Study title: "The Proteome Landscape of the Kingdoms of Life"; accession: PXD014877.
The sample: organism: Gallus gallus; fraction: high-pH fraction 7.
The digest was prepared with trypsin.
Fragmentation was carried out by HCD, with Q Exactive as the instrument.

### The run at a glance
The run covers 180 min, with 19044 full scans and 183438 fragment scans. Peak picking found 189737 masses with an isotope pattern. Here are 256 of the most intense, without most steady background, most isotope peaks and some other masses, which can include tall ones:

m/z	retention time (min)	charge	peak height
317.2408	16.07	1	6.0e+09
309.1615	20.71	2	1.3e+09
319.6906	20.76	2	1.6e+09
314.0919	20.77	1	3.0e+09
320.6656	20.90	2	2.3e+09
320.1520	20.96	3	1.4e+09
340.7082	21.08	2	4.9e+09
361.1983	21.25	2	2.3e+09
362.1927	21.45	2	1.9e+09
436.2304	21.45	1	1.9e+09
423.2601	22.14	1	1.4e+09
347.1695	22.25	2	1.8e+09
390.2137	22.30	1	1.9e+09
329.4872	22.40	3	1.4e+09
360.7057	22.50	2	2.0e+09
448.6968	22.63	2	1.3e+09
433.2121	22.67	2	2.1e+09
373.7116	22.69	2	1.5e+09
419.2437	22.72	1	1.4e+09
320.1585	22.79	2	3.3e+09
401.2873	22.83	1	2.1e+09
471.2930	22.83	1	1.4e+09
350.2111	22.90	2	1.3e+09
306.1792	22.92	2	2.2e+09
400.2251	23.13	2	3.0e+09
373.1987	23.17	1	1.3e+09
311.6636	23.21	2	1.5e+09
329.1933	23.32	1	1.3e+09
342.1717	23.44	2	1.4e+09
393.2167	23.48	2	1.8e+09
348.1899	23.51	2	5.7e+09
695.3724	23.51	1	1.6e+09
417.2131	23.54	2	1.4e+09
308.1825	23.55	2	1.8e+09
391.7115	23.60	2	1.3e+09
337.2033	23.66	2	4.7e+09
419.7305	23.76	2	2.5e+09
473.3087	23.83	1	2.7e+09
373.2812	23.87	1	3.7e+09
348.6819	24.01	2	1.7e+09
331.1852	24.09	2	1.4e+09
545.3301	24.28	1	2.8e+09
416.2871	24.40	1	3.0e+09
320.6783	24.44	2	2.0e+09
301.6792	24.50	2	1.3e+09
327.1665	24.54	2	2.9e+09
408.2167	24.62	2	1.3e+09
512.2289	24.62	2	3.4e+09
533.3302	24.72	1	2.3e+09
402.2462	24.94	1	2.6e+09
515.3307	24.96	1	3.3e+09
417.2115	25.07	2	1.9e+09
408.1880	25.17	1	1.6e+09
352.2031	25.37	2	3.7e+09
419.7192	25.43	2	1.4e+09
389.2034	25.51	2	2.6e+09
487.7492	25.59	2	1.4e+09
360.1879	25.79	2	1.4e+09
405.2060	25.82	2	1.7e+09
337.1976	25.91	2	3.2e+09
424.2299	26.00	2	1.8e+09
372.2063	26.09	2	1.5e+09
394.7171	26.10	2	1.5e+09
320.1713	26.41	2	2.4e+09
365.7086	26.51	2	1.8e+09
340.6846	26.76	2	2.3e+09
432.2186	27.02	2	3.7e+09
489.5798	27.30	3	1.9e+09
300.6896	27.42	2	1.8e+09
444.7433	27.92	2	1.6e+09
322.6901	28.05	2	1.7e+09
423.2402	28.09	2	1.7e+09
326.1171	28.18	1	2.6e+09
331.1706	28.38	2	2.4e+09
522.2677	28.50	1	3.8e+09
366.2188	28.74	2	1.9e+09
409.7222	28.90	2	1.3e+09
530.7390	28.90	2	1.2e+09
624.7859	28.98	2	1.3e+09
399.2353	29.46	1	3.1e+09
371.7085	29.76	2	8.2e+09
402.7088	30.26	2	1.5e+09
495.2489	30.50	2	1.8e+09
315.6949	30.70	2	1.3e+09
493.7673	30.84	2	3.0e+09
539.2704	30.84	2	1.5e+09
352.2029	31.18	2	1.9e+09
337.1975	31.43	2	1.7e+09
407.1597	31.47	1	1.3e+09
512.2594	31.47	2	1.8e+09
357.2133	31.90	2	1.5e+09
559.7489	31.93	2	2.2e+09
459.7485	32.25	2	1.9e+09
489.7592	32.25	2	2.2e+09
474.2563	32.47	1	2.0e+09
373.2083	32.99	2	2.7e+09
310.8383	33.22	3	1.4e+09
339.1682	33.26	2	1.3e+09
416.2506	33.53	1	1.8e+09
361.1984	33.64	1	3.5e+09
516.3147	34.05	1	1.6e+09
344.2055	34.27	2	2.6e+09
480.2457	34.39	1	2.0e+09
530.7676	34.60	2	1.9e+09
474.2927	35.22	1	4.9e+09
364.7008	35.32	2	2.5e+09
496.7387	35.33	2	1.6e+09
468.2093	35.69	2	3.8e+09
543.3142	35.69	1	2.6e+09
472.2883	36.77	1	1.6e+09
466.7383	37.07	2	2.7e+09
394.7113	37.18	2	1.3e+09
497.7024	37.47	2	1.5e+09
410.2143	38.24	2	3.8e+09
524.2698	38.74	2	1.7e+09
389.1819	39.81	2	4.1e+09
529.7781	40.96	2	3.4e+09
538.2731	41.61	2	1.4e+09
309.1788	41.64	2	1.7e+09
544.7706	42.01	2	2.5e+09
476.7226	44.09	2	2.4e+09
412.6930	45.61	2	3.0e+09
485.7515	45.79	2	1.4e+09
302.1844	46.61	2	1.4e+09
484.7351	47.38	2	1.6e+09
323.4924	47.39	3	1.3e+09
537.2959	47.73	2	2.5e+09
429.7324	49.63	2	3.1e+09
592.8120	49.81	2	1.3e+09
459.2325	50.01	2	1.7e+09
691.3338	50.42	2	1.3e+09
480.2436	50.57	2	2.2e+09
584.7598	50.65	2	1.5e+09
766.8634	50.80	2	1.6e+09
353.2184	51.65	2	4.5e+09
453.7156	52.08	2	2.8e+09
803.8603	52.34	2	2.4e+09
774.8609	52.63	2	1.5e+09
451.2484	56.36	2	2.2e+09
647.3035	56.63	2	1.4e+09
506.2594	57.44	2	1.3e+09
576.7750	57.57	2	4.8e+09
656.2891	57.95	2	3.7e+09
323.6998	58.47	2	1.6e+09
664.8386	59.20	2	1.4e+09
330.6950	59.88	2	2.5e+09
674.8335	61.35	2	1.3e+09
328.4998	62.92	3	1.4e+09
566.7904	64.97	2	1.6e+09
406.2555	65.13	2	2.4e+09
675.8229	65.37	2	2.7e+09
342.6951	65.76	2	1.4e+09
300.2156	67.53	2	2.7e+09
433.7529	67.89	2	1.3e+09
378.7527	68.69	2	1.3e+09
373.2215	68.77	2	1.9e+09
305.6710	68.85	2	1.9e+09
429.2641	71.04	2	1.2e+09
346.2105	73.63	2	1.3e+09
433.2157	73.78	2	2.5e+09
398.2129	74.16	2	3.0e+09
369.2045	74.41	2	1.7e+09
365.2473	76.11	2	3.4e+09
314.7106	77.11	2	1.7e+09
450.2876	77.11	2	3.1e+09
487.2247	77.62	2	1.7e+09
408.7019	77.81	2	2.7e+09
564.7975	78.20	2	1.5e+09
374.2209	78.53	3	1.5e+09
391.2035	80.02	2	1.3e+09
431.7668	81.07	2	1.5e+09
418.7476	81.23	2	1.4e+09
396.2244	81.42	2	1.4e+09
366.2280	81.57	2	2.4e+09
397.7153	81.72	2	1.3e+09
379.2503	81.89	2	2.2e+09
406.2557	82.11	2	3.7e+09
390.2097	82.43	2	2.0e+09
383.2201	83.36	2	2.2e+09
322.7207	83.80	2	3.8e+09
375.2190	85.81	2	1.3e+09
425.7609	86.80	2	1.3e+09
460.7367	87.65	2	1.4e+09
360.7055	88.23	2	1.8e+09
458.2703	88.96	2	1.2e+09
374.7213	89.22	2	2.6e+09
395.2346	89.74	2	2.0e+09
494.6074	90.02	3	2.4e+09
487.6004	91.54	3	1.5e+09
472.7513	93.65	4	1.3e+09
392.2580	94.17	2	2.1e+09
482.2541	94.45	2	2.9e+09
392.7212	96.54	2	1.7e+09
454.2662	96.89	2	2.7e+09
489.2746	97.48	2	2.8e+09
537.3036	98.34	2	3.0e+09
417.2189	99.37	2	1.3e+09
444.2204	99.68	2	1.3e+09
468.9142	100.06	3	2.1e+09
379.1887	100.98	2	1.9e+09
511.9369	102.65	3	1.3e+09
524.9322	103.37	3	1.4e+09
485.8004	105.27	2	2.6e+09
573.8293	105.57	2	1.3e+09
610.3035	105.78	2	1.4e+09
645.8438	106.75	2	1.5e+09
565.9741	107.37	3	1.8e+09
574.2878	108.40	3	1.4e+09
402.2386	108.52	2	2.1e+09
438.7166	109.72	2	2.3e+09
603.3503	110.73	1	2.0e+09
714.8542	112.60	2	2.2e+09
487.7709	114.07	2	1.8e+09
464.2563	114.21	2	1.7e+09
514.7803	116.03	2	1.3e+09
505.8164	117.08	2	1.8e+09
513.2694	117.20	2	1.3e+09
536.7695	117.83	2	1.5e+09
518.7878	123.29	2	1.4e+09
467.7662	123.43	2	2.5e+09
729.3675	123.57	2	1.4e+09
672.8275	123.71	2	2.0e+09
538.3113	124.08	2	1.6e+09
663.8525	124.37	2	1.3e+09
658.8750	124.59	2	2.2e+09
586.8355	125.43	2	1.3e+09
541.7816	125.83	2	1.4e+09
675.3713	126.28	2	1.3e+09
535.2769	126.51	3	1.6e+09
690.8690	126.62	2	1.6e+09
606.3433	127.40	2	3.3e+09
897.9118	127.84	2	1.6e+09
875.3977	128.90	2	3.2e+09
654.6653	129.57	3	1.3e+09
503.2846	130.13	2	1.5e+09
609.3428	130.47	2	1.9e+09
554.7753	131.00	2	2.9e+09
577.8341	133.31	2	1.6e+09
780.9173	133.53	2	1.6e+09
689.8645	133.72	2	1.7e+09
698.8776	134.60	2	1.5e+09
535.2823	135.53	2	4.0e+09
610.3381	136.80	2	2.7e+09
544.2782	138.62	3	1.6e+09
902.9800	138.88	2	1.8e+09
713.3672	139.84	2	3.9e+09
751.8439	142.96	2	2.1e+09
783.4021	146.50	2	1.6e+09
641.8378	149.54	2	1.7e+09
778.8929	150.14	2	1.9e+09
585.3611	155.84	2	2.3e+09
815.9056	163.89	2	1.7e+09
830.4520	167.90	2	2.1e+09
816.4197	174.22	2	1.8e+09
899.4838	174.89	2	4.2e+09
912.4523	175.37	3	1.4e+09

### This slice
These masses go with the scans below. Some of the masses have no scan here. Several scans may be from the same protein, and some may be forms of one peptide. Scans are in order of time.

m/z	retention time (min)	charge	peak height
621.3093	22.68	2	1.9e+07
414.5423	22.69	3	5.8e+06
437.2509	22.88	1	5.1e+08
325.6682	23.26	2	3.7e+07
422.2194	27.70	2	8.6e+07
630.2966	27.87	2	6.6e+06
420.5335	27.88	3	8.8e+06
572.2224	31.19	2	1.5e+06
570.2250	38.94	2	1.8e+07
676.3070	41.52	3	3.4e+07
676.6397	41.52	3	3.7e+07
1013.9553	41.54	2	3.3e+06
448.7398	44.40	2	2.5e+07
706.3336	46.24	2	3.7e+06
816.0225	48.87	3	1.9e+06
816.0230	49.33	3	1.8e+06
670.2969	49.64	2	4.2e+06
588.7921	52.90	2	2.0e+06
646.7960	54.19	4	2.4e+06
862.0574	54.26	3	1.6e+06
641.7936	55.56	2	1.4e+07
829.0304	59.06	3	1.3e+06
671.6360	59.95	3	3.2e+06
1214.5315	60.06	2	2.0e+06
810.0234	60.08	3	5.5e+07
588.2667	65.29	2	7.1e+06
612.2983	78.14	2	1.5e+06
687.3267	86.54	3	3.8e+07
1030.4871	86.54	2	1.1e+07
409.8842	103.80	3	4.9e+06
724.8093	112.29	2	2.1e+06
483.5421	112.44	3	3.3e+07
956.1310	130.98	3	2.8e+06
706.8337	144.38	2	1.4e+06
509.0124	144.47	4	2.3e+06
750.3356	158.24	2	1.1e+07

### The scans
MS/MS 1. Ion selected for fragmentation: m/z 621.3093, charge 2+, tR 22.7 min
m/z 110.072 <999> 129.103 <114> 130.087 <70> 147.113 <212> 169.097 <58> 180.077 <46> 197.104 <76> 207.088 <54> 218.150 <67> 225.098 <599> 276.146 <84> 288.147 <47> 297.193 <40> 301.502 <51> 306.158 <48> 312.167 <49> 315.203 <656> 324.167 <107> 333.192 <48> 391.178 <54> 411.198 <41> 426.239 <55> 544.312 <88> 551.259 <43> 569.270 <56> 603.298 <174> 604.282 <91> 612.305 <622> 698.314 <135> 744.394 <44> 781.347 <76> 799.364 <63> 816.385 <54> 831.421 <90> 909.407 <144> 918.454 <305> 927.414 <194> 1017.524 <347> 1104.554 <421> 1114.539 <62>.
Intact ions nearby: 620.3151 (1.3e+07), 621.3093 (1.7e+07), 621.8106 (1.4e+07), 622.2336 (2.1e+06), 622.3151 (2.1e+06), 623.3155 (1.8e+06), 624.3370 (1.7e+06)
Candidate: HSVSSAETQPAK
P(correct): 99%
Fragment annotation:
Imm-H 110.072
y3 315.203
p-H2O++ 612.305
b2 225.098
y11 1104.554
y10 1017.524
y9 918.454
y1 147.113
b9 927.414
b9-H2O 909.407
b7 698.314
y1-H2O 129.103
b3 324.167
y8 831.421
y5 544.312
a2 197.104
b8-H2O 781.347
y1-NH3 130.087
y2 218.150
b8 799.364
int. PA 169.097
b6 569.270
y4-NH3 426.239
b2-H2O 207.088
b8-H2O++ 391.178
b3-H2O 306.158
y7 744.394
b6-H2O 551.259
b4 411.198
y3-H2O 297.193

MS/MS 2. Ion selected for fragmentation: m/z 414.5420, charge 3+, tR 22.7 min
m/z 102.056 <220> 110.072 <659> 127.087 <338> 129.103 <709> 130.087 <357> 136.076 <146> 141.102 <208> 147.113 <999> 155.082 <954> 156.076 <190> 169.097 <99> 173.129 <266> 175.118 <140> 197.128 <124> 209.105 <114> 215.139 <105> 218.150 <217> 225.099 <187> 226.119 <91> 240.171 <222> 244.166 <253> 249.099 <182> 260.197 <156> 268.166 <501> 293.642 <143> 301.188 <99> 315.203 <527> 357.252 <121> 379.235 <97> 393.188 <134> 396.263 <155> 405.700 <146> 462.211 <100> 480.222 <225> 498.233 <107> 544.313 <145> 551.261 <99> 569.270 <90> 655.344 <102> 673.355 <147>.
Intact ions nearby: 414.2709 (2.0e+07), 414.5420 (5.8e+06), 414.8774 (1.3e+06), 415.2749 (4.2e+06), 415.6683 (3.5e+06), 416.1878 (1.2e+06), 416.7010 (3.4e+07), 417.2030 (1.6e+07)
Same neutral mass as scan 1, at another charge and at about the same time. Shared peaks include that scan's b2, b6, y1, y2, y3 and y5.
Candidate: HSVSSAETQPAK
P(correct): 99%
Fragment annotation:
y1 147.113
y1-H2O 129.103
Imm-H 110.072
y3 315.203
y1-NH3 130.087
b5-H2O 480.222
Imm-E 102.056
y2 218.150
int. PA-CO 141.102
b2 225.099
y6 673.355
y5 544.313
b4-H2O 393.188
b5 498.233
y6-H2O 655.344
int. PA 169.097
b6-H2O 551.261
int. QP 226.119
b6 569.270

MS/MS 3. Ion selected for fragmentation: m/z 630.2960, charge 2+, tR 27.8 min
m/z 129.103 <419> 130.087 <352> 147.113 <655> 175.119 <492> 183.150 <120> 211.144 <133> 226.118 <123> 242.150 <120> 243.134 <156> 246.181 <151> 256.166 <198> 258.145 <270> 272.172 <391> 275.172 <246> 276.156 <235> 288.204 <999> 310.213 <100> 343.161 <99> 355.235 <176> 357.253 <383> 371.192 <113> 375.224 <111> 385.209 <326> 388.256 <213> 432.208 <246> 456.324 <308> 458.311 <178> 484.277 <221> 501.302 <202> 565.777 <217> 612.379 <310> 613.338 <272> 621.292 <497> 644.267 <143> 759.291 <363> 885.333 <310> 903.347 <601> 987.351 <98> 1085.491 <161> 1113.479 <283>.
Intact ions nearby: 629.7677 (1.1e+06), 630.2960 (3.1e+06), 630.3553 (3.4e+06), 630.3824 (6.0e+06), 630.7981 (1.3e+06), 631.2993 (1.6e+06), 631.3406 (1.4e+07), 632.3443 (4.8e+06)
Candidate: EGGREDDGSPLK
P(correct): 90%
Fragment annotation:
y1 147.113
b9 903.347
p-H2O++ 621.292
y1-H2O 129.103
y3 357.253
b7 759.291
y1-NH3 130.087
b9-H2O 885.333
b11 1113.479
y5-NH3 484.277
y11++ 565.777
y5 501.302
a11 1085.491
b6 644.267

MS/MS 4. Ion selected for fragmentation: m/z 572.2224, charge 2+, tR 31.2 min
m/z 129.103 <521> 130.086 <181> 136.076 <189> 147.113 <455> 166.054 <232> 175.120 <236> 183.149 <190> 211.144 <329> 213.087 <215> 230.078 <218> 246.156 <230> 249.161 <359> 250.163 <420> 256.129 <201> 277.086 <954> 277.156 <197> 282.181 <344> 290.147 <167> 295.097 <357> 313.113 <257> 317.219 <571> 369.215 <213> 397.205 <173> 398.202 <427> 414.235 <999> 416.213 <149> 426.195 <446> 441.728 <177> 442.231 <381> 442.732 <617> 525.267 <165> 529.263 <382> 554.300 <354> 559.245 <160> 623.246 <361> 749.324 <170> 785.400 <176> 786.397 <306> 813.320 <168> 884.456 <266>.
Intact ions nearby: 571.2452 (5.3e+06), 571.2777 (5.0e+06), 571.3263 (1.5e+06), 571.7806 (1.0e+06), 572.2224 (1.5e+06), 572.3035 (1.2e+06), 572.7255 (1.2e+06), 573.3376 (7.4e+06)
Candidate: NDTW(kyn)AM(ox)DDR
P(correct): 40%
Fragment annotation:
y5 623.246
b3-H2O 313.113
y1 175.120
b2 230.078
y6-CH4SO 749.324
y6 813.320
y2 290.147
y5-CH4SO 559.245

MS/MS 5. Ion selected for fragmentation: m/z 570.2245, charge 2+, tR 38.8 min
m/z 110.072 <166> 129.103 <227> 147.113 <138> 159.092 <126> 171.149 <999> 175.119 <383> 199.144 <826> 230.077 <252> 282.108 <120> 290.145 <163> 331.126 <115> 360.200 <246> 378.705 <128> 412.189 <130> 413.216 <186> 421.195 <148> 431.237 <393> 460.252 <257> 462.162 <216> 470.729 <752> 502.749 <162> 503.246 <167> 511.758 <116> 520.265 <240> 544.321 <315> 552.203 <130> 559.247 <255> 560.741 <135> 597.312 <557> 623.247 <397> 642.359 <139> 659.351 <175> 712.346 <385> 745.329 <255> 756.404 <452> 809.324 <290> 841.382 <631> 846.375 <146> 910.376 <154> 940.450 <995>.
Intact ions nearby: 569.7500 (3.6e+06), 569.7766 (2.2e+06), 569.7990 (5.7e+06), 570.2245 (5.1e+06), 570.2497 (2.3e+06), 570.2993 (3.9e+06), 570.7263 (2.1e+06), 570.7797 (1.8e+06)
Candidate: NDTWAM(ox)DDR
P(correct): 95%
Fragment annotation:
y5 623.247
y1 175.119
y6 809.324
y5-CH4SO 559.247
y6-CH4SO 745.329
b2 230.077
y2 290.145
y7 910.376
y7-CH4SO 846.375
y4 552.203
Imm-W 159.092
b3 331.126

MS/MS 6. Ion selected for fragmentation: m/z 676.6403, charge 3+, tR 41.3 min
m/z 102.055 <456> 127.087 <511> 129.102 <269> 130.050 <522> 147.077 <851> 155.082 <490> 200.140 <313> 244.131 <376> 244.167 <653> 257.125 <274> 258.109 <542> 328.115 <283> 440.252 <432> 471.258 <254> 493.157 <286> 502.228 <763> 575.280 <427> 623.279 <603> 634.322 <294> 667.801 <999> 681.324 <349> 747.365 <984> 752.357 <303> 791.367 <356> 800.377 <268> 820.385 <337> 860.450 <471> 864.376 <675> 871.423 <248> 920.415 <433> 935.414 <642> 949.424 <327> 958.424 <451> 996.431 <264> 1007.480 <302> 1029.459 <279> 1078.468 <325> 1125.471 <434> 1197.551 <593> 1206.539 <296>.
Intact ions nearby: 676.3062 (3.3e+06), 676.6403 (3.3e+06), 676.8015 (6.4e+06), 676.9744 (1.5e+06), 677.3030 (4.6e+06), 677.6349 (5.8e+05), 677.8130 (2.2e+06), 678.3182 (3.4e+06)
Candidate: TPSHEAPAETAASM(ox)EQEPK with an M+1 precursor
P(correct): 90%
Fragment annotation:
b10-H2O++ 502.228
y7 864.376
y2 244.167
y8 935.414
b6 623.279
Imm-E 102.055
b9 920.415
int. TAA 244.131
b8 791.367
y1-H2O 129.102
y7-CH4SO 800.377

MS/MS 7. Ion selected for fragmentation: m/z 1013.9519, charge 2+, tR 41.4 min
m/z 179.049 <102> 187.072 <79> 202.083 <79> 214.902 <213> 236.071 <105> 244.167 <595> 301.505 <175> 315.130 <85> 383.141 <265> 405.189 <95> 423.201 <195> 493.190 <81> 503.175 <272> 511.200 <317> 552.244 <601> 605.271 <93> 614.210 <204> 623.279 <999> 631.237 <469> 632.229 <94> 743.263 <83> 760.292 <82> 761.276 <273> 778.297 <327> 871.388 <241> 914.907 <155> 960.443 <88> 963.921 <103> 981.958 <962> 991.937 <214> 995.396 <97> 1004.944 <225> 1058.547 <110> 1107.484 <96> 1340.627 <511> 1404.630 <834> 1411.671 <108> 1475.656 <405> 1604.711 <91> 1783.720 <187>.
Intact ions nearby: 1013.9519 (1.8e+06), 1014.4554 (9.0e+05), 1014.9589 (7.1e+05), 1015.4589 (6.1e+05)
Candidate: TPSHEAPAETAASM(ox)EQEPK
P(correct): 90%
Fragment annotation:
b6 623.279
p-CH4SO++ 981.958
y13 1404.630
b5 552.244
y2 244.167
y13-CH4SO 1340.627
y14 1475.656
y16++ 871.388
p-H2O++ 1004.944
b4 423.201
b17 1783.720
y17++ 914.907
y14-CH4SO 1411.671
y10 1107.484
b4-H2O 405.189
b6-H2O 605.271
y15 1604.711

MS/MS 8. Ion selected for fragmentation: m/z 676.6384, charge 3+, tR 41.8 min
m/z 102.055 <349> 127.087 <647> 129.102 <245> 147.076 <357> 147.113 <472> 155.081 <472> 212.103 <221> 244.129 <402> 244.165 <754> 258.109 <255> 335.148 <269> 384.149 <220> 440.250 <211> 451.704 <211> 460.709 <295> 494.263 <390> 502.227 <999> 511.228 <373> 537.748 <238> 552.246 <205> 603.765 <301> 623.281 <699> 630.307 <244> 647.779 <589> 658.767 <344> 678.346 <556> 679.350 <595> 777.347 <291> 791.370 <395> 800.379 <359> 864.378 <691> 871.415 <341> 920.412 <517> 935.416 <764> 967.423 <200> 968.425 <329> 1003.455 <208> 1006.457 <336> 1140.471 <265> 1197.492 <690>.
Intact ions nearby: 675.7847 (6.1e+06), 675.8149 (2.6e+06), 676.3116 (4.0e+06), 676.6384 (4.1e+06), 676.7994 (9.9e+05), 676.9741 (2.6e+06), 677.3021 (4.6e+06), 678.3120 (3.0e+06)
Candidate: TPSHEAPAETAASM(ox)EQEPK with an M+1 precursor
P(correct): 99%
Fragment annotation:
b10-H2O++ 502.227
y8 935.416
y2 244.165
b6 623.281
y7 864.378
b9 920.412
y1 147.113
int. TAA 244.129
b8 791.370
b10++ 511.228
y7-CH4SO 800.379
Imm-E 102.055
y8-CH4SO 871.415
y9 1006.457
b9++ 460.709
y6 777.347
int. EQ 258.109
y1-H2O 129.102
y5 630.307
b11-H2O++ 537.748
b4++ 212.103
b9-H2O++ 451.704
b10-H2O 1003.455
b5 552.246

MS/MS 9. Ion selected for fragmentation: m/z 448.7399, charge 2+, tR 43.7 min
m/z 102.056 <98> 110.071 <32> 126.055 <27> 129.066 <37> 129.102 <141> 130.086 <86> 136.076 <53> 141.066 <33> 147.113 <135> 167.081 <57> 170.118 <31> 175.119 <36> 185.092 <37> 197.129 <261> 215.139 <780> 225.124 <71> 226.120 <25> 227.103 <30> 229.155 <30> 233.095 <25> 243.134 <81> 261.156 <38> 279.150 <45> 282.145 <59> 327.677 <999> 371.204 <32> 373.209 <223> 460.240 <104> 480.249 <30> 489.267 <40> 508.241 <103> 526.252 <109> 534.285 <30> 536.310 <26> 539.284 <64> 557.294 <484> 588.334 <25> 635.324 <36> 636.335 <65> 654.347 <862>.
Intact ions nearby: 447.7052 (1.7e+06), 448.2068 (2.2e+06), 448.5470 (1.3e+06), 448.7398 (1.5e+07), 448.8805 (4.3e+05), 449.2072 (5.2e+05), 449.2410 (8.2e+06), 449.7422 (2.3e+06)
Candidate: ELPPSPEK
P(correct): 85%
Fragment annotation:
y6++ 327.677
y6 654.347
a2 215.139
y5 557.294
y3 373.209
y1-H2O 129.102
y1 147.113
y4 460.240
int. PPSPE 508.241
a1 102.056
y1-NH3 130.086
b2 243.134
b2-H2O 225.124
y6-H2O 636.335
y5-H2O 539.284
int. PPS 282.145
int. PS-H2O 167.081
y5++ 279.150
int. PS 185.092
int. PE 227.103

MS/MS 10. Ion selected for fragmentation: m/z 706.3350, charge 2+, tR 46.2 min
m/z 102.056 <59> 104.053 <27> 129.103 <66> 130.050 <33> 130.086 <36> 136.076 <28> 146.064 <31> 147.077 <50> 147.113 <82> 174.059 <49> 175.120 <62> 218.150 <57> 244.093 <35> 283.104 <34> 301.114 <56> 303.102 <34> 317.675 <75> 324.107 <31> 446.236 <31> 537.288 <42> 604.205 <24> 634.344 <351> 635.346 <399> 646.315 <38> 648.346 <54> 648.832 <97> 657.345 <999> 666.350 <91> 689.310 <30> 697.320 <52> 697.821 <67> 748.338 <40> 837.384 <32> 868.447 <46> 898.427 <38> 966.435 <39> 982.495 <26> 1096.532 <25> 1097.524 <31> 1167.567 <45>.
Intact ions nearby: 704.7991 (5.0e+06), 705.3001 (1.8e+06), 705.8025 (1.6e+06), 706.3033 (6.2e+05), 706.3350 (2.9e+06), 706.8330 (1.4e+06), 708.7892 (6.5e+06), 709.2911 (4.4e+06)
Candidate: RS(ph)LETVAENNAK
P(correct): 90%
Fragment annotation:
p-H3PO4++ 657.345
y1 147.113
p-NH3++ 697.821
y1-H2O 129.103
Imm-E 102.056
y2 218.150
b8-H3PO4 868.447
b11-H3PO4 1167.567
b6-H2O 748.338
b8 966.435
y6 646.315
y1-NH3 130.086
int. EN 244.093
b7 837.384
b2 324.107
y4 446.236
b9-H3PO4 982.495
b10-H3PO4 1096.532

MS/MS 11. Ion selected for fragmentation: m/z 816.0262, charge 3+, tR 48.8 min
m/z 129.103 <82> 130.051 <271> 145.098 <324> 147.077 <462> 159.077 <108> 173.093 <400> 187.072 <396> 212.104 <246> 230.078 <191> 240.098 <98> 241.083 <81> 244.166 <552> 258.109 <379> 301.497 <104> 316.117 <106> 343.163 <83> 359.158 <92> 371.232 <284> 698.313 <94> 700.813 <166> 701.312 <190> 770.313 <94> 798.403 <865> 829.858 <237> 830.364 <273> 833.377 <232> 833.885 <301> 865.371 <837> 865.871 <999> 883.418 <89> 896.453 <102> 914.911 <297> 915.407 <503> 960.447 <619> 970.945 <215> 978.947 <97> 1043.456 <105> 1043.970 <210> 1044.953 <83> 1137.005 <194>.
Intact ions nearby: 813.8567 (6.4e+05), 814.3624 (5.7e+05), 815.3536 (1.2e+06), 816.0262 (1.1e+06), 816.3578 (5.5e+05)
Candidate: ATGEEQVAEESESHPSEGM(ox)AQPK with an M+2 precursor
P(correct): 90%
Fragment annotation:
y16++ isotope 865.871
y16++ 865.371
y9 960.447
y2 244.166
b9 915.407
b2 173.093
int. GE 187.072
int. EQ 258.109
a2 145.098
y16-CH4SO++ isotope 833.885
y17++ 914.911
y15++ isotope 830.364
b3-H2O 212.104
y15++ 829.858
y16-CH4SO++ 833.377
y13++ isotope 701.312
y13++ 700.813
int. TG 159.077
int. GEE 316.117
y19++ 1043.456
y9-CH4SO 896.453
int. EQ-H2O 240.098
y18++ 978.947
b7-NH3 698.313
b4 359.158
y1-H2O 129.103

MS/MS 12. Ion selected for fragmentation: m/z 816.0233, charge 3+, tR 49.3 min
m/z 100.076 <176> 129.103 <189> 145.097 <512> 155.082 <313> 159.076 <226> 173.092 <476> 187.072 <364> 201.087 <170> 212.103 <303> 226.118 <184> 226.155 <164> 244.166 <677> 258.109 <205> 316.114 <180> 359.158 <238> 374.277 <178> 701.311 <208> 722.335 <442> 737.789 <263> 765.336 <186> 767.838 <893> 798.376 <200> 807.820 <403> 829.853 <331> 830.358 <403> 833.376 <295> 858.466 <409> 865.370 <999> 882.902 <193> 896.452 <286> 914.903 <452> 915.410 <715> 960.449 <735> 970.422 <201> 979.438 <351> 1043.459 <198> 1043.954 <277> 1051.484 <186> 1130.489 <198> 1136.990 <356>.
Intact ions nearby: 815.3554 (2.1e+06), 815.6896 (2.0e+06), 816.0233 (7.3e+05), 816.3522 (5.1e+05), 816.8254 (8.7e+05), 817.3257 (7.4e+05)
Candidate: ATGEEQVAEESESHPSEGM(ox)AQPK with an M+2 precursor
P(correct): 85%
Fragment annotation:
y16++ 865.370
y9 960.449
b9 915.410
y2 244.166
a2 145.097
b2 173.092
y17++ 914.903
y15++ isotope 830.358
int. GE 187.072
y15++ 829.853
b2-H2O 155.082
b3-H2O 212.103
y16-CH4SO++ 833.376
y9-CH4SO 896.452
y19++ isotope 1043.954
b4 359.158
int. TG 159.076
int. EQ 258.109
y18-NH3++ 970.422
y19++ 1043.459
y17-CH4SO++ 882.902
y1-H2O 129.103
y14++ 765.336
int. QP 226.118
int. GEE 316.114
int. AE 201.087
y2-H2O 226.155

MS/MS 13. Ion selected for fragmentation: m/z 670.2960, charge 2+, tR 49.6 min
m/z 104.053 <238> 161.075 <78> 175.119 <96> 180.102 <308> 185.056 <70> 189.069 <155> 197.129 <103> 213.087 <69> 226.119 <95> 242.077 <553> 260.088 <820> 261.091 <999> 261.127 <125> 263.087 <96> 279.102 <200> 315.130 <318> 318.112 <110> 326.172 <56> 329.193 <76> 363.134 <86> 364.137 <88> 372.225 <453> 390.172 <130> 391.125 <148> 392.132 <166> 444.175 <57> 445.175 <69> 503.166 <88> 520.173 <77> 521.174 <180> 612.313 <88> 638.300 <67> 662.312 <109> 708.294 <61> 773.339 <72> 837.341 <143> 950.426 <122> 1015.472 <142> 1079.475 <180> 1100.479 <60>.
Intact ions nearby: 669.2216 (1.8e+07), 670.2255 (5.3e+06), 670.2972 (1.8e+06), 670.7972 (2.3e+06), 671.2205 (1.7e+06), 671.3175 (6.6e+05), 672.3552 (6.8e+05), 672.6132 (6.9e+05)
Candidate: IM(ox)ELEEM(ox)QER
P(correct): 99%
Fragment annotation:
Imm-M 104.053
y8 1079.475
y6 837.341
y8-CH4SO 1015.472
b3 390.172
b2 261.127
y7 950.426
b2-CH4SO 197.129
y1 175.119
y6-CH4SO 773.339
p-CH4SO++ 638.300
y5 708.294
b3-CH4SO 326.172

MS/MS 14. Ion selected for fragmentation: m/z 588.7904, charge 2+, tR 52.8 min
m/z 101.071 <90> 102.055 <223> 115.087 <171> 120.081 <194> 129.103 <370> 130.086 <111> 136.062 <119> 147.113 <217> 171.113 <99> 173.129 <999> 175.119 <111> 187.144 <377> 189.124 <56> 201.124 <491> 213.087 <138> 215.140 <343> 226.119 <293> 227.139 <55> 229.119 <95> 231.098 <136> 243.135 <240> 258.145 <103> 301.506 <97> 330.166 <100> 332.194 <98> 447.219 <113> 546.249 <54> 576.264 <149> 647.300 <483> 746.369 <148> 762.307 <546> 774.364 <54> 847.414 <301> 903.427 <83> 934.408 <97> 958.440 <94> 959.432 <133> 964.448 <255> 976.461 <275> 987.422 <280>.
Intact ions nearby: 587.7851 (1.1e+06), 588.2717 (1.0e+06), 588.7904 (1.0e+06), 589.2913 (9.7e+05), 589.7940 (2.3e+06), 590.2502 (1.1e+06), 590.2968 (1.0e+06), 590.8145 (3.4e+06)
Candidate: SLETVAEN(deam)NAK
P(correct): 95%
Not ruled out: SLETVAENN(deam)AK (confidence 5%)
The peaks do not settle the modification site.
Fragment annotation, taking the likeliest candidate:
a2 173.129
b2 201.124
y6 647.300
y1-H2O 129.103
int. LE-CO 215.140
y8 847.414
y9 976.461
int. LE 243.135
Imm-E 102.055
y1 147.113
y5 576.264
y7 746.369
int. ET-H2O 213.087
int. ET 231.098
b9 959.432
y4 447.219
y1-NH3 130.086
b3 330.166
int. VA 171.113
y3 332.194

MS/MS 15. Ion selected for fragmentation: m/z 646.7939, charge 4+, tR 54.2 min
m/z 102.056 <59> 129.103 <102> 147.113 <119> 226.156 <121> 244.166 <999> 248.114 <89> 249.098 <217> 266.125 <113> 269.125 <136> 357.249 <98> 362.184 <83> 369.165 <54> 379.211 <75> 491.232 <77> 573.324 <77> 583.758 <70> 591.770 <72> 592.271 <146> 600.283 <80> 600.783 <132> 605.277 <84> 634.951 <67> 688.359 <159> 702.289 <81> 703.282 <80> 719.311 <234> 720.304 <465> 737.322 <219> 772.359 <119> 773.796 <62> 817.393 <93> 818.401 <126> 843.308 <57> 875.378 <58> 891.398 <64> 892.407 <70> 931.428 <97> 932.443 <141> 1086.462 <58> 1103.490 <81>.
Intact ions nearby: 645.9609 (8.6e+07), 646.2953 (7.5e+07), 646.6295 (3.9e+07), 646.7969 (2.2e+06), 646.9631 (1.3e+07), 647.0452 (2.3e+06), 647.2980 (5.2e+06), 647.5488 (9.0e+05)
Candidate: RATGEEQVAEESESHPSEGMAQPK
P(correct): 60%
Fragment annotation:
y2 244.166
b11-NH3++ 592.271
b11++ 600.783
y2-H2O 226.156
b7 772.359
y1 147.113
y1-H2O 129.103
b11-H2O++ 591.770
Imm-E 102.056
Another precursor seems to contribute: QHLENDPGNNEDTDIPK (3+, m/z 645.96): b2 266.125, y3 357.249, b3 379.211, y5 573.324, b6 737.322, y7 817.393, b8 891.398

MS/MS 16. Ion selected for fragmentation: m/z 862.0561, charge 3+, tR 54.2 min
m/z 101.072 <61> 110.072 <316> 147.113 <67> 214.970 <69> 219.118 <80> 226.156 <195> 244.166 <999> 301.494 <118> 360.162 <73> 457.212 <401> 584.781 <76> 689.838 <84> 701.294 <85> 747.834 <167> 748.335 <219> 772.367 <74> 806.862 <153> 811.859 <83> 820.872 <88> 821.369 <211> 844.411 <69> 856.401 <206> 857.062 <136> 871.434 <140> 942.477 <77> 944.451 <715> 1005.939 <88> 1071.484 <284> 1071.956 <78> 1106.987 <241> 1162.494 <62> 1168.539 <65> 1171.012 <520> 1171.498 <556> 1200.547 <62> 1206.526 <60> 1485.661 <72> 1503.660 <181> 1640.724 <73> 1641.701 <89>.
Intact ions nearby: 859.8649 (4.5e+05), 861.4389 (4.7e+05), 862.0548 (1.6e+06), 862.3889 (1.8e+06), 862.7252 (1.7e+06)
Candidate: RATGEEQVAEESESHPSEGMAQPK
P(correct): 90%
Fragment annotation:
y2 244.166
y9 944.451
b22++ 1171.012
Imm-H 110.072
b21++ 1106.987
y14-H2O++ 748.335
p-NH3+++ 856.401
y2-H2O 226.156
b14 1503.660
b8 871.434
b15++ 820.872
b19++ 1005.939
b15-H2O++ 811.859
b9 942.477
y11++ 584.781
b7 772.367
b15 1640.724
b14-H2O 1485.661
y1 147.113
y11 1168.539
b11 1200.547
b22-NH3++ 1162.494
Imm-Q 101.072

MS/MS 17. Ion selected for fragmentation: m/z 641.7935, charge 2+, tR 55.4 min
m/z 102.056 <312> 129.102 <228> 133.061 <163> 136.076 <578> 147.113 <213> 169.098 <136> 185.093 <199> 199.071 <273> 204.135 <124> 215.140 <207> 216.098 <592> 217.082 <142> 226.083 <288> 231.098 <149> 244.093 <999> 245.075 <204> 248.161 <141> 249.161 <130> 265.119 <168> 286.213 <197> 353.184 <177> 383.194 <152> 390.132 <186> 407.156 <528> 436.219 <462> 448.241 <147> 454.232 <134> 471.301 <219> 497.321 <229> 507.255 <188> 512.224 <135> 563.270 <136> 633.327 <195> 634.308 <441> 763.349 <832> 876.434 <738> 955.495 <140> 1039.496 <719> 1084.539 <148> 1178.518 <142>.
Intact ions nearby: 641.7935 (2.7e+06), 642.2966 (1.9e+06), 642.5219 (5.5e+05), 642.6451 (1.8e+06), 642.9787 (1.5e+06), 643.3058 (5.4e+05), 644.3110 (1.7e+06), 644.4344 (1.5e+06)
Candidate: NEYLEADEATK
P(correct): 99%
Fragment annotation:
b2 244.093
y7 763.349
y8 876.434
y9 1039.496
a2 216.098
Imm-Y 136.076
b3 407.156
y6 634.308
Imm-E 102.056
b2-H2O 226.083
y1-H2O 129.102
y1 147.113
int. DE 245.075
b3-NH3 390.132
y4 448.241
int. DE-CO 217.082
y2 248.161
y5 563.270

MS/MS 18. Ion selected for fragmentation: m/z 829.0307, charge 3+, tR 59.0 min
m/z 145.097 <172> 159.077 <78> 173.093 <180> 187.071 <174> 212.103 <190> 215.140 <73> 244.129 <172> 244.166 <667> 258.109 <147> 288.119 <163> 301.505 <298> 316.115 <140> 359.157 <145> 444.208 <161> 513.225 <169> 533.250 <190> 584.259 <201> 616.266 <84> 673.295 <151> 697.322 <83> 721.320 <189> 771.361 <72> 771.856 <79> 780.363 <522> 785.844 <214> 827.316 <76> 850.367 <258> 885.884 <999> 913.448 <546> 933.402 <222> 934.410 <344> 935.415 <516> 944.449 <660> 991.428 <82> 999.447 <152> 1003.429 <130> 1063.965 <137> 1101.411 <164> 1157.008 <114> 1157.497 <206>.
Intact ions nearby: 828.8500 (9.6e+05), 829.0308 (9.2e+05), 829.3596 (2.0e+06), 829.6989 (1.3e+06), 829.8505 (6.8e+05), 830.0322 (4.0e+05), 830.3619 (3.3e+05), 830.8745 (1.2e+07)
Candidate: ATGEEQVAEESESH(cam)PSEGMAQPK
P(correct): 30%
Not ruled out: ATGEEQVAEESE(cam)SHPSEGMAQPK (confidence 5%)
The peaks do not settle the modification site.
Fragment annotation, taking the likeliest candidate:
y16++ 885.884
y2 244.166
y9 944.449
y17++ 935.415
y15++ 850.367
y14++ 785.844
b3-H2O 212.103
y13++ 721.320
b2 173.093
int. GE 187.071
a2 145.097
int. TGE 288.119
y18++ 999.447
int. EQ 258.109
b4 359.157
int. GEE 316.115
y19++ 1063.965
y21++ 1157.008
b6 616.266
b7-H2O 697.322
int. TG 159.077

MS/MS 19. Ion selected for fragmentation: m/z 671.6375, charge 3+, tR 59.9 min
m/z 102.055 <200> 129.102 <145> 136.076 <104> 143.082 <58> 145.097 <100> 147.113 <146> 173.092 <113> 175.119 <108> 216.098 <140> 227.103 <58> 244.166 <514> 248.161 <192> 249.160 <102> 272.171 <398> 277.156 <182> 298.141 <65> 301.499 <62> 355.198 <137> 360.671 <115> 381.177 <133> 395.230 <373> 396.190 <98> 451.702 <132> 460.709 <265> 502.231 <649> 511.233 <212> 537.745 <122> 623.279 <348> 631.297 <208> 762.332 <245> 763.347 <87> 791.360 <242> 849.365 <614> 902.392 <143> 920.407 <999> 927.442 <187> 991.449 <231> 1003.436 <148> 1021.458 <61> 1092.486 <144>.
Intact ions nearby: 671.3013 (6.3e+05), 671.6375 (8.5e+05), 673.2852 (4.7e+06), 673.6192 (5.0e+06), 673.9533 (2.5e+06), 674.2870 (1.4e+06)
Candidate: TPSHEAPAETAASMEQ(deam)EPK with an M+1 precursor
P(correct): 90%
Fragment annotation:
b9 920.407
b10-H2O++ 502.231
y7 849.365
y2 244.166
b6 623.279
b9++ 460.709
y6 762.332
b8 791.360
y9 991.449
b10++ 511.233
y5 631.297
Imm-E 102.055
b10-H2O 1003.436
y1 147.113
y1-H2O 129.102
b11 1092.486
b9-H2O 902.392
y3-H2O 355.198
b9-H2O++ 451.702
b11-H2O++ 537.745
b7++ 360.671
int. TA 173.092
int. TA-CO 145.097
b8++ 396.190
int. EAP 298.141
b10 1021.458
int. EP 227.103
int. AA 143.082

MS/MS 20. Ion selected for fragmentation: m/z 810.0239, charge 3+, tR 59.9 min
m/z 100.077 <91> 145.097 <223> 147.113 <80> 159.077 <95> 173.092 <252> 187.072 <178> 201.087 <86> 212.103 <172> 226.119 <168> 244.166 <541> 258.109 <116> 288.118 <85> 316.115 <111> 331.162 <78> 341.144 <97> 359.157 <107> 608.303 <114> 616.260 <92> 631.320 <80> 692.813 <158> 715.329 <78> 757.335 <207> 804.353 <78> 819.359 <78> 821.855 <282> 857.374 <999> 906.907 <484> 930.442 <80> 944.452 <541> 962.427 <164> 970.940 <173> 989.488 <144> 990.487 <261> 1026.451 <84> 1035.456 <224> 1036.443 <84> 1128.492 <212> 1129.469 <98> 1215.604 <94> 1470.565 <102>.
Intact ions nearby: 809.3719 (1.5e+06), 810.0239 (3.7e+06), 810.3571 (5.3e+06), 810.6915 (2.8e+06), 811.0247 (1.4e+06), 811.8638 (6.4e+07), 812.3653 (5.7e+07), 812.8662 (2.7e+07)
Compared with scan 16, the neutral mass is about 156.10 Da lighter. Shared peaks include that scan's y1, y2 and y9. Moved by the same mass: scan 16's b7 to 616.260 (b6 here), b8 to 715.329 (b7 here).
Candidate: ATGEEQVAEESESHPSEGMAQPK
P(correct): 99%
Fragment annotation:
y16++ 857.374
y2 244.166
y9 944.452
y17++ 906.907
y15++ 821.855
b2 173.092
y19++ 1035.456
a2 145.097
y21++ 1128.492
y14++ 757.335
int. GE 187.072
y18++ 970.940
b3-H2O 212.103
int. QP 226.119
y18-NH3++ 962.427
y13++ 692.813
int. EQ 258.109
int. GEE 316.115
b4 359.157
b4-H2O 341.144
int. TG 159.077
b6 616.260
int. AE 201.087
int. TGE 288.118
y1 147.113
y6 631.320
p-NH3+++ 804.353
b7 715.329
a4 331.162

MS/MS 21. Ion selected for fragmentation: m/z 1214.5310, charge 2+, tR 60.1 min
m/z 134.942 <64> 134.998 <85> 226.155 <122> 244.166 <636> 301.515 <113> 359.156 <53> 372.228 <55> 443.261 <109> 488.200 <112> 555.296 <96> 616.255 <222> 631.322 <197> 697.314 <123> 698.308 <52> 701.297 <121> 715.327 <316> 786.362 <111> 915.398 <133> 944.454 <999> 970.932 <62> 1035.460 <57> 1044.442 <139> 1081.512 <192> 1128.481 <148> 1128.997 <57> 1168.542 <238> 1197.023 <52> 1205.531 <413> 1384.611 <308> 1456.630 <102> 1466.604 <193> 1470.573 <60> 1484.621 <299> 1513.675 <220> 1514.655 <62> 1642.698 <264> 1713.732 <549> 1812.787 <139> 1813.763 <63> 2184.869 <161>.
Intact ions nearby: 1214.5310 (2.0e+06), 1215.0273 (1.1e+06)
The same neutral mass as scan 20, in a different charge state and at about the same time. The peaks in common include scan 20's b6, b7, y2, y6, y9, y18++, y19++ and y21++.
Candidate: ATGEEQVAEESESHPSEGMAQPK
P(correct): 99%
Fragment annotation:
y9 944.454
y2 244.166
y16 1713.732
p-H2O++ 1205.531
b7 715.327
y13 1384.611
b14 1484.621
y15 1642.698
y11 1168.542
b6 616.255
y14 1513.675
y6 631.322
b14-H2O 1466.604
y10 1081.512
b21 2184.869
y21++ 1128.481
y17 1812.787
b10 1044.442
b9 915.398
b7-H2O 697.314
y2-H2O 226.155
b5 488.200
b8 786.362
y4 443.261
y18++ 970.932
y19++ 1035.460
y3 372.228
b4 359.156
b7-NH3 698.308

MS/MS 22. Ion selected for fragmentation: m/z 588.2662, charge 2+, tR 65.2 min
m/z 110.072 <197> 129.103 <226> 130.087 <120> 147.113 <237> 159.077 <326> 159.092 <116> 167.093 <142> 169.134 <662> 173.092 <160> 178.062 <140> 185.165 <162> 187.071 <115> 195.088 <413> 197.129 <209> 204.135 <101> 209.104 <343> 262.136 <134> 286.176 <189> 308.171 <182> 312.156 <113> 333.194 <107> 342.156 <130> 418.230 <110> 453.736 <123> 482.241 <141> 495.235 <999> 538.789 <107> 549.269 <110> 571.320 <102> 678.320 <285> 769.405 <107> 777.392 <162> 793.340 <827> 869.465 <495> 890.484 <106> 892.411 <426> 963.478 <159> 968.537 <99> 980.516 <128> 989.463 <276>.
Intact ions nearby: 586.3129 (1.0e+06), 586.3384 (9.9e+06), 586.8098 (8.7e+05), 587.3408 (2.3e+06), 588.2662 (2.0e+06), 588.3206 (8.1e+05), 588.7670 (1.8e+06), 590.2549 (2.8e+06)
Candidate: DAPVDEMGVDK
P(correct): 99%
Fragment annotation:
y9++ 495.235
y7 793.340
int. PV-CO 169.134
y8 892.411
a2 159.077
y6 678.320
y9 989.463
y1 147.113
y1-H2O 129.103
int. PV 197.129
y1-NH3 130.087
b2 187.071
int. PVD 312.156
y4 418.230
y5 549.269

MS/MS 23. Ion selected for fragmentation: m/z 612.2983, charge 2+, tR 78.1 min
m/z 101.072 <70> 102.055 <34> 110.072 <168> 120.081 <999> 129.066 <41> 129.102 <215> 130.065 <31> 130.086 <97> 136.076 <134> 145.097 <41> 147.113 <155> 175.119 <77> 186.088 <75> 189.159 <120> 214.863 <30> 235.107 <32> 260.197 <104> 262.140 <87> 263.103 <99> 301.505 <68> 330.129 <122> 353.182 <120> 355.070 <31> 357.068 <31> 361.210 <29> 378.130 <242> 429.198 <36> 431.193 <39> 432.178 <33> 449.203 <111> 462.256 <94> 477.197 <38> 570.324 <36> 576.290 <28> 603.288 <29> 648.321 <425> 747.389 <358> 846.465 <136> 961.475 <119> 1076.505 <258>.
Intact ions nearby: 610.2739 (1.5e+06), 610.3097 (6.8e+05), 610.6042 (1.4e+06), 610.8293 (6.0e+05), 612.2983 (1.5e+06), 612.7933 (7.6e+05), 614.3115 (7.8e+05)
Candidate: FDDVVGETVDK
P(correct): 90%
Fragment annotation:
Imm-F 120.081
y6 648.321
y7 747.389
y10 1076.505
b3 378.130
y1-H2O 129.102
y1 147.113
y8 846.465
int. DDV 330.129
a4 449.203
b2 263.103
y1-NH3 130.086
y4 462.256
y2 262.140
b4 477.197
int. DDVV 429.198
Imm-E 102.055
a2 235.107
p-H2O++ 603.288
y3 361.210

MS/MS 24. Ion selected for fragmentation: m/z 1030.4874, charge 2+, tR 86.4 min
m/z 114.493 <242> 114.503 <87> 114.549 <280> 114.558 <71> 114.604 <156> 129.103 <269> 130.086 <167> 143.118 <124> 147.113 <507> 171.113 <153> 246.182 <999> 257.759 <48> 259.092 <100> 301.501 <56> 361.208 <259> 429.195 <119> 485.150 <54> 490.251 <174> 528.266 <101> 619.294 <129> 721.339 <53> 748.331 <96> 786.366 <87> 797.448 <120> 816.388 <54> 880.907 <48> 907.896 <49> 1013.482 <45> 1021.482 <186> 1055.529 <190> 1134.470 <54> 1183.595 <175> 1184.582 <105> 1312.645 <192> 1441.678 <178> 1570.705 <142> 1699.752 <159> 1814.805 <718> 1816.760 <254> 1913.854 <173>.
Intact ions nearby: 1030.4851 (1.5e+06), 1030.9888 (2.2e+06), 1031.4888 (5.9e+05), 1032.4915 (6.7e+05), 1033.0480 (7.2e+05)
Candidate: AVEEVIREEQEEEEDVK
P(correct): 99%
Fragment annotation:
y2 246.182
b15 1814.805
y1 147.113
y1-H2O 129.103
y3 361.208
b11 1312.645
b9 1055.529
p-H2O++ 1021.482
b12 1441.678
b10 1183.595
y4 490.251
b16 1913.854
y1-NH3 130.086
b14 1699.752
b2 171.113
b13 1570.705
y5 619.294
a2 143.118
b7 797.448
b4 429.195
b5 528.266
int. EE 259.092
y6 748.331
y9 1134.470
y13++ 816.388
b12++ 721.339
b15++ 907.896
y14++ 880.907

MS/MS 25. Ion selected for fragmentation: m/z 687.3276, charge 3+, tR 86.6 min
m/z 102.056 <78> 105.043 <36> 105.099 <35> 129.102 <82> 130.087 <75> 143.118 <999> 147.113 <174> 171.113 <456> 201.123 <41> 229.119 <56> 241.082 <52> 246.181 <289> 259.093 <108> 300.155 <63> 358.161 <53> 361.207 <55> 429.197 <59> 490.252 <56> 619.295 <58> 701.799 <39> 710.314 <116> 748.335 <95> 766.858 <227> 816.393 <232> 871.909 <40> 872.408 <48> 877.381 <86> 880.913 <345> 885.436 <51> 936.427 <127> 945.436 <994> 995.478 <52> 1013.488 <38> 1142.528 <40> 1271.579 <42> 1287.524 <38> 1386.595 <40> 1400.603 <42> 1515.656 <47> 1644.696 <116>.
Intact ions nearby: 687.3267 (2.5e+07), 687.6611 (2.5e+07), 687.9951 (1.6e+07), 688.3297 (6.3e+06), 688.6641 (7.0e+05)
The same neutral mass as scan 24, in a different charge state and at about the same time. The peaks in common include scan 24's y1, y2, y3, y4, y5, y6, y13++ and y14++.
Candidate: AVEEVIREEQEEEEDVK
P(correct): 99%
Fragment annotation:
a2 143.118
y15++ 945.436
b2 171.113
y14++ 880.913
y2 246.181
y13++ 816.393
y12++ 766.858
y1 147.113
y15-H2O++ 936.427
y11++ 710.314
int. EE 259.093
y6 748.335
y7 877.381
y1-H2O 129.102
Imm-E 102.056
y1-NH3 130.087
b3 300.155
b4 429.197
y5 619.295
int. VE 229.119
y4 490.252
y3 361.207
int. VEE 358.161
int. EE-H2O 241.082
y14-NH3++ 872.408
int. VE-CO 201.123
y14-H2O++ 871.909
y11-NH3++ 701.799

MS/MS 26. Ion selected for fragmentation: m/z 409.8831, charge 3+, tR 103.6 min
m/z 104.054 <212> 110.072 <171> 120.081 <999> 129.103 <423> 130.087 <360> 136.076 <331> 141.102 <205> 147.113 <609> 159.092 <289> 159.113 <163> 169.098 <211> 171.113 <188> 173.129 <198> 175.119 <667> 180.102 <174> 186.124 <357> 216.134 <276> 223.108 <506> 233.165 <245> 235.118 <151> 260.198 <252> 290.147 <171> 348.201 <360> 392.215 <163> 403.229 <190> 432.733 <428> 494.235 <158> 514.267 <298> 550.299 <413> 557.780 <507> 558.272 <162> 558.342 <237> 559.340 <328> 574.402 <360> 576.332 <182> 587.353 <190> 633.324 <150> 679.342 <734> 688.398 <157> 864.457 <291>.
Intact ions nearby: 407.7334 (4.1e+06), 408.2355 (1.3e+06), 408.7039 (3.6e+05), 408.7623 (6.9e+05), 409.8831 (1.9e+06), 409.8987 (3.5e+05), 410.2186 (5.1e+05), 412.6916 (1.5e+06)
Candidate: LSYK(cam)EFLDR
P(correct): 75%
Fragment annotation:
Imm-F 120.081
y5 679.342
y1 175.119
y8++ 557.780
y6++ 432.733
y4 550.299
Imm-Y 136.076
y7++ 514.267
y6 864.457
a2 173.129
y3 403.229
y2 290.147

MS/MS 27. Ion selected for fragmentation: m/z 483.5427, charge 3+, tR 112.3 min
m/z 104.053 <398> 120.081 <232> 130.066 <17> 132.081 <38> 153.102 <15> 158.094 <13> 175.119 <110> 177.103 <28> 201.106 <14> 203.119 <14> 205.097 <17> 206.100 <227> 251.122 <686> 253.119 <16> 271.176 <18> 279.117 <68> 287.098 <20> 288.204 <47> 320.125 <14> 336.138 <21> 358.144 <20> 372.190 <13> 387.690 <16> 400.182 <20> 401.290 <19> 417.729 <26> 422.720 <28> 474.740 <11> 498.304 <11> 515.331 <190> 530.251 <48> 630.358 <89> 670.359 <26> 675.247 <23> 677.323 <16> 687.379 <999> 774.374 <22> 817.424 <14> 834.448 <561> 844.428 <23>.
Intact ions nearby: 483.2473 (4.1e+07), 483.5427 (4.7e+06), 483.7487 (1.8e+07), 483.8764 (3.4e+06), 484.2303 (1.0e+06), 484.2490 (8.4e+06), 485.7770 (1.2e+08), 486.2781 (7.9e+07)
Candidate: PMEMADPFSMHR
P(correct): 75%
Fragment annotation:
Imm-M 104.053
Imm-F 120.081
y1 175.119
y4 530.251
b6 675.247
y6 774.374
b3 358.144
y6++ 387.690
y5 677.323
a2 201.106
y1-NH3 158.094

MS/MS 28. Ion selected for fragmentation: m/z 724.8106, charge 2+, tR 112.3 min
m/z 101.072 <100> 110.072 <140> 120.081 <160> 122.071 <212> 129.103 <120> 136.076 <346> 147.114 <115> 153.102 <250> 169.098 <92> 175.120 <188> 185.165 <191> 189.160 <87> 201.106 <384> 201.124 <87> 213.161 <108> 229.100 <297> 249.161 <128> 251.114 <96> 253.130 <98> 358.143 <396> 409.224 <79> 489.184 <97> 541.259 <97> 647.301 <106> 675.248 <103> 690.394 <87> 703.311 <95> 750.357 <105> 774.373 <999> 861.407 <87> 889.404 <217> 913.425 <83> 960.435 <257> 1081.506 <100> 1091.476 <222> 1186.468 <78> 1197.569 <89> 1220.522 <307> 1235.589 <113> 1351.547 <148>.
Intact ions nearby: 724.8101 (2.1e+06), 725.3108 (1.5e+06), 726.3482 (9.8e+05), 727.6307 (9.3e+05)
Candidate: PMEMADPFSMHR
P(correct): 99%
Fragment annotation:
y6 774.373
b3 358.143
a2 201.106
y10 1220.522
b2 229.100
y8 960.435
y9 1091.476
y7 889.404
y1 175.120
Imm-F 120.081
Imm-H 110.072
b6 675.248
b4 489.184

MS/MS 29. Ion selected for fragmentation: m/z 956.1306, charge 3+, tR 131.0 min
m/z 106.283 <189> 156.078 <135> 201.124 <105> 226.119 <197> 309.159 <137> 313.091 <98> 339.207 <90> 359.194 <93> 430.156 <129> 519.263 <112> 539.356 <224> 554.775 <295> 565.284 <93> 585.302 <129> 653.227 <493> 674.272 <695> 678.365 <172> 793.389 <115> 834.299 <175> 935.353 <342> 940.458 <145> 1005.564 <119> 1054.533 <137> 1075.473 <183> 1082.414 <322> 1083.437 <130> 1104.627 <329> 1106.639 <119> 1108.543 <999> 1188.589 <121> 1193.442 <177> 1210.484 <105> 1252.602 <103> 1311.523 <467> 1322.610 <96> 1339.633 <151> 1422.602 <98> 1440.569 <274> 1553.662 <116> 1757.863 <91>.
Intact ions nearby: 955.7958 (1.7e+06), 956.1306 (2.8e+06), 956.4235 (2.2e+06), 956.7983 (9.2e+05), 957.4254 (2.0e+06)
Candidate: LNGDVSHVDTDVSPQIIC(cam)C(cam)SEPPVVK with an M+1 precursor
P(correct): 60%
Fragment annotation:
y5 539.356
y9 1075.473
b13 1339.633
y10 1188.589
b12 1252.602
b13-NH3 1322.610

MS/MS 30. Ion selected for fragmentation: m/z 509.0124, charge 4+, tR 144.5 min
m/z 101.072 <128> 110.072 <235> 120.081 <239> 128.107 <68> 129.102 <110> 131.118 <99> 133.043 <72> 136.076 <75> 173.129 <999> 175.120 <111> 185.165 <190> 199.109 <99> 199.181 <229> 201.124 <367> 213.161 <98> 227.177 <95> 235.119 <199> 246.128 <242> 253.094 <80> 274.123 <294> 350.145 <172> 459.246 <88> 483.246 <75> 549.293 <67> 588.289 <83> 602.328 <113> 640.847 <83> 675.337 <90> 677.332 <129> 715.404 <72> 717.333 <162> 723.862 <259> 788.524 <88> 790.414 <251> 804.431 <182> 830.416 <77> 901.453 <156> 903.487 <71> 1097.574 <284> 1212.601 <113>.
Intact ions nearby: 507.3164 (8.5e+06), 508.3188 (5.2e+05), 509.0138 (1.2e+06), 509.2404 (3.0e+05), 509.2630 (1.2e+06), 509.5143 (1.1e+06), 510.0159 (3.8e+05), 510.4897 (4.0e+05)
Candidate: TVLC(cam)IPHDPVALEEHFR
P(correct): 99%
Fragment annotation:
a2 173.129
b2 201.124
int. LC(cam) 274.123
y9 1097.574
y12++ 723.862
int. LC(cam)-CO 246.128
Imm-F 120.081
Imm-H 110.072
int. PH 235.119
int. VL-CO 185.165
int. PHD 350.145
y5 717.333
y7 901.453
y10 1212.601
y1 175.120
int. VL 213.161
y11++ 675.337
y3 459.246
y4 588.289
int. HD 253.094
y6 830.416
Imm-C(cam) 133.043
y9++ 549.293

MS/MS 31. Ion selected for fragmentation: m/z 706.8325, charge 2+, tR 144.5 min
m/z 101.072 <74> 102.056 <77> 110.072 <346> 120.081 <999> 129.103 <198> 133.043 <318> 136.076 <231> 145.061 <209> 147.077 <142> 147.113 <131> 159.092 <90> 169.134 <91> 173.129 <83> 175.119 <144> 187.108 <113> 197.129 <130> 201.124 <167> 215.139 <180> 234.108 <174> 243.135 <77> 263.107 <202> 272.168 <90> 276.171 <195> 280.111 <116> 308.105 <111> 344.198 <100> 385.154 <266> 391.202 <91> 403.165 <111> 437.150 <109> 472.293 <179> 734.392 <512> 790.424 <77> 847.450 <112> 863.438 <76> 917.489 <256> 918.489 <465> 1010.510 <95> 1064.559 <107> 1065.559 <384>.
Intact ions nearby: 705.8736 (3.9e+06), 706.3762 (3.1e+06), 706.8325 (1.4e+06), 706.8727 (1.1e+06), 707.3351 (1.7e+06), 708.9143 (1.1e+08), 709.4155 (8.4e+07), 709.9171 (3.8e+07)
Candidate: ELC(cam)FEPVFKPM(ox)
P(correct): 99%
Fragment annotation:
Imm-F 120.081
y6 734.392
Imm-C(cam) 133.043
b3-H2O 385.154
y2 263.107
a2 215.139
int. PVFK 472.293
b3 403.165
int. C(cam)FE 437.150
int. PVF 344.198
y8 1010.510
y3 391.202
b2 243.135
a1 102.056
y7 863.438

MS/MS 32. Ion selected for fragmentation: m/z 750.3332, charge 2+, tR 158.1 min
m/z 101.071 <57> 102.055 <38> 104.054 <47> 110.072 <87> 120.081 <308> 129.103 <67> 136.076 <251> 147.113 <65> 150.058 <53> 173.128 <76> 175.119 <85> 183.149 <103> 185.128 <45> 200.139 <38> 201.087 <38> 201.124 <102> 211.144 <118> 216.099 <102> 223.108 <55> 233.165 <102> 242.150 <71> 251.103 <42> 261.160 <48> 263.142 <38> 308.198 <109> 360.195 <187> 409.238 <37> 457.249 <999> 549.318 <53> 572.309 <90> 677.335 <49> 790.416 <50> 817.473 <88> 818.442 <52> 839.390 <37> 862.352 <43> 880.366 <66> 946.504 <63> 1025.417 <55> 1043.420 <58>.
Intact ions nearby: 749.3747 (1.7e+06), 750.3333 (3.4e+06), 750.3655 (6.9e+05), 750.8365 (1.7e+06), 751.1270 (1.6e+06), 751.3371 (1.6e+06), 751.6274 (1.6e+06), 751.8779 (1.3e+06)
Candidate: TNMSGGGFAGYPPLM
P(correct): 99%
Fragment annotation:
y4 457.249
Imm-F 120.081
Imm-Y 136.076
y3 360.195
int. PL 211.144
int. PPL 308.198
int. PL-CO 183.149
b2 216.099
b10 880.366
b11 1043.420
b11-H2O 1025.417
y1 150.058
y6 677.335
Imm-M 104.054
b10-H2O 862.352
y2 263.142

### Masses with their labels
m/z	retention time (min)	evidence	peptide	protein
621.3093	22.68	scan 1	HSVSSAETQPAK	EPB41L2
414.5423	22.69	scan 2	HSVSSAETQPAK	EPB41L2
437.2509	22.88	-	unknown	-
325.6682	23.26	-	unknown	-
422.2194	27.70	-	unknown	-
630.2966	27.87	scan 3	EGGREDDGSPLK	EPB41L2
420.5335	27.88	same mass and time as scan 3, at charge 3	EGGREDDGSPLK	EPB41L2
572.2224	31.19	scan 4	NDTW(kyn)AM(ox)DDR (only a guess)	MAP4, if the peptide is right
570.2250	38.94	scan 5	NDTWAM(ox)DDR	MAP4
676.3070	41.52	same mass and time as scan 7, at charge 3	TPSHEAPAETAASM(ox)EQEPK	MAP4
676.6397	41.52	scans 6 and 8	TPSHEAPAETAASM(ox)EQEPK with an M+1 precursor	MAP4
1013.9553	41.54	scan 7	TPSHEAPAETAASM(ox)EQEPK	MAP4
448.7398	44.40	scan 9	ELPPSPEK	MAP4
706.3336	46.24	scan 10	RS(ph)LETVAENNAK	EPB41L2
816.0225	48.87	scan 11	ATGEEQVAEESESHPSEGM(ox)AQPK with an M+2 precursor	EPB41L2
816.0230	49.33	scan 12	ATGEEQVAEESESHPSEGM(ox)AQPK with an M+2 precursor	EPB41L2
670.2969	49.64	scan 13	IM(ox)ELEEM(ox)QER	DEF6
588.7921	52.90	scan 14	SLETVAEN(deam)NAK (site uncertain)	EPB41L2
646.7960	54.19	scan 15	RATGEEQVAEESESHPSEGMAQPK (uncertain)	EPB41L2, if the peptide is right
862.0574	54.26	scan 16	RATGEEQVAEESESHPSEGMAQPK	EPB41L2
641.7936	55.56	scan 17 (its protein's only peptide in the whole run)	NEYLEADEATK	RNF14 (rests on one peptide)
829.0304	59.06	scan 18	ATGEEQVAEESESH(cam)PSEGMAQPK (only a guess)	EPB41L2, if the peptide is right
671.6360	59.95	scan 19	TPSHEAPAETAASMEQ(deam)EPK with an M+1 precursor	MAP4
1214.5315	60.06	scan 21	ATGEEQVAEESESHPSEGMAQPK	EPB41L2
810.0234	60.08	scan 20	ATGEEQVAEESESHPSEGMAQPK	EPB41L2
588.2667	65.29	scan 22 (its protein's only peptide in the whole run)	DAPVDEMGVDK	NTHL1 (rests on one peptide)
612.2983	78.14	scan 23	FDDVVGETVDK	MAP4
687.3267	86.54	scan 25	AVEEVIREEQEEEEDVK	EPB41L2
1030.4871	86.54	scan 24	AVEEVIREEQEEEEDVK	EPB41L2
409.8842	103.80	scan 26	LSYK(cam)EFLDR (uncertain)	MAP4, if the peptide is right
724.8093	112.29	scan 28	PMEMADPFSMHR	MAP4
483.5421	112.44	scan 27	PMEMADPFSMHR (uncertain)	MAP4, if the peptide is right
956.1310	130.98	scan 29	LNGDVSHVDTDVSPQIIC(cam)C(cam)SEPPVVK with an M+1 precursor (uncertain)	EPB41L2, if the peptide is right
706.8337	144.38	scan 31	ELC(cam)FEPVFKPM(ox)	MAP4
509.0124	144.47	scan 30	TVLC(cam)IPHDPVALEEHFR	DEF6
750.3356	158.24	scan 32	TNMSGGGFAGYPPLM	DEF6

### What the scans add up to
- Scans 1, 2, 3, 10, 11, 12, 14, 16, 20, 21, 24 and 25: 7 peptides of Erythrocyte membrane protein band 4.1 like 2 (EPB41L2, A0A8V0XPT4). These scans cover residues 102-137, 145-156, 572-583 and 970-986 of its 1210 residues. Scans 15, 18 and 29 may belong here too.
- Scans 5, 6, 7, 8, 9, 19, 23, 28 and 31: 6 peptides of Microtubule-associated protein (MAP4, A0A8V1A3F3). These scans cover residues 38-48, 119-148, 478-496 and 610-617 of its 1080 residues. Scans 4, 26 and 27 may belong here too.
- Scans 13, 30 and 32: 3 peptides of DEF6 guanine nucleotide exchange factor (DEF6, A0A8V1A6R2). These scans cover residues 40-56, 435-444 and 568-582 of its 635 residues.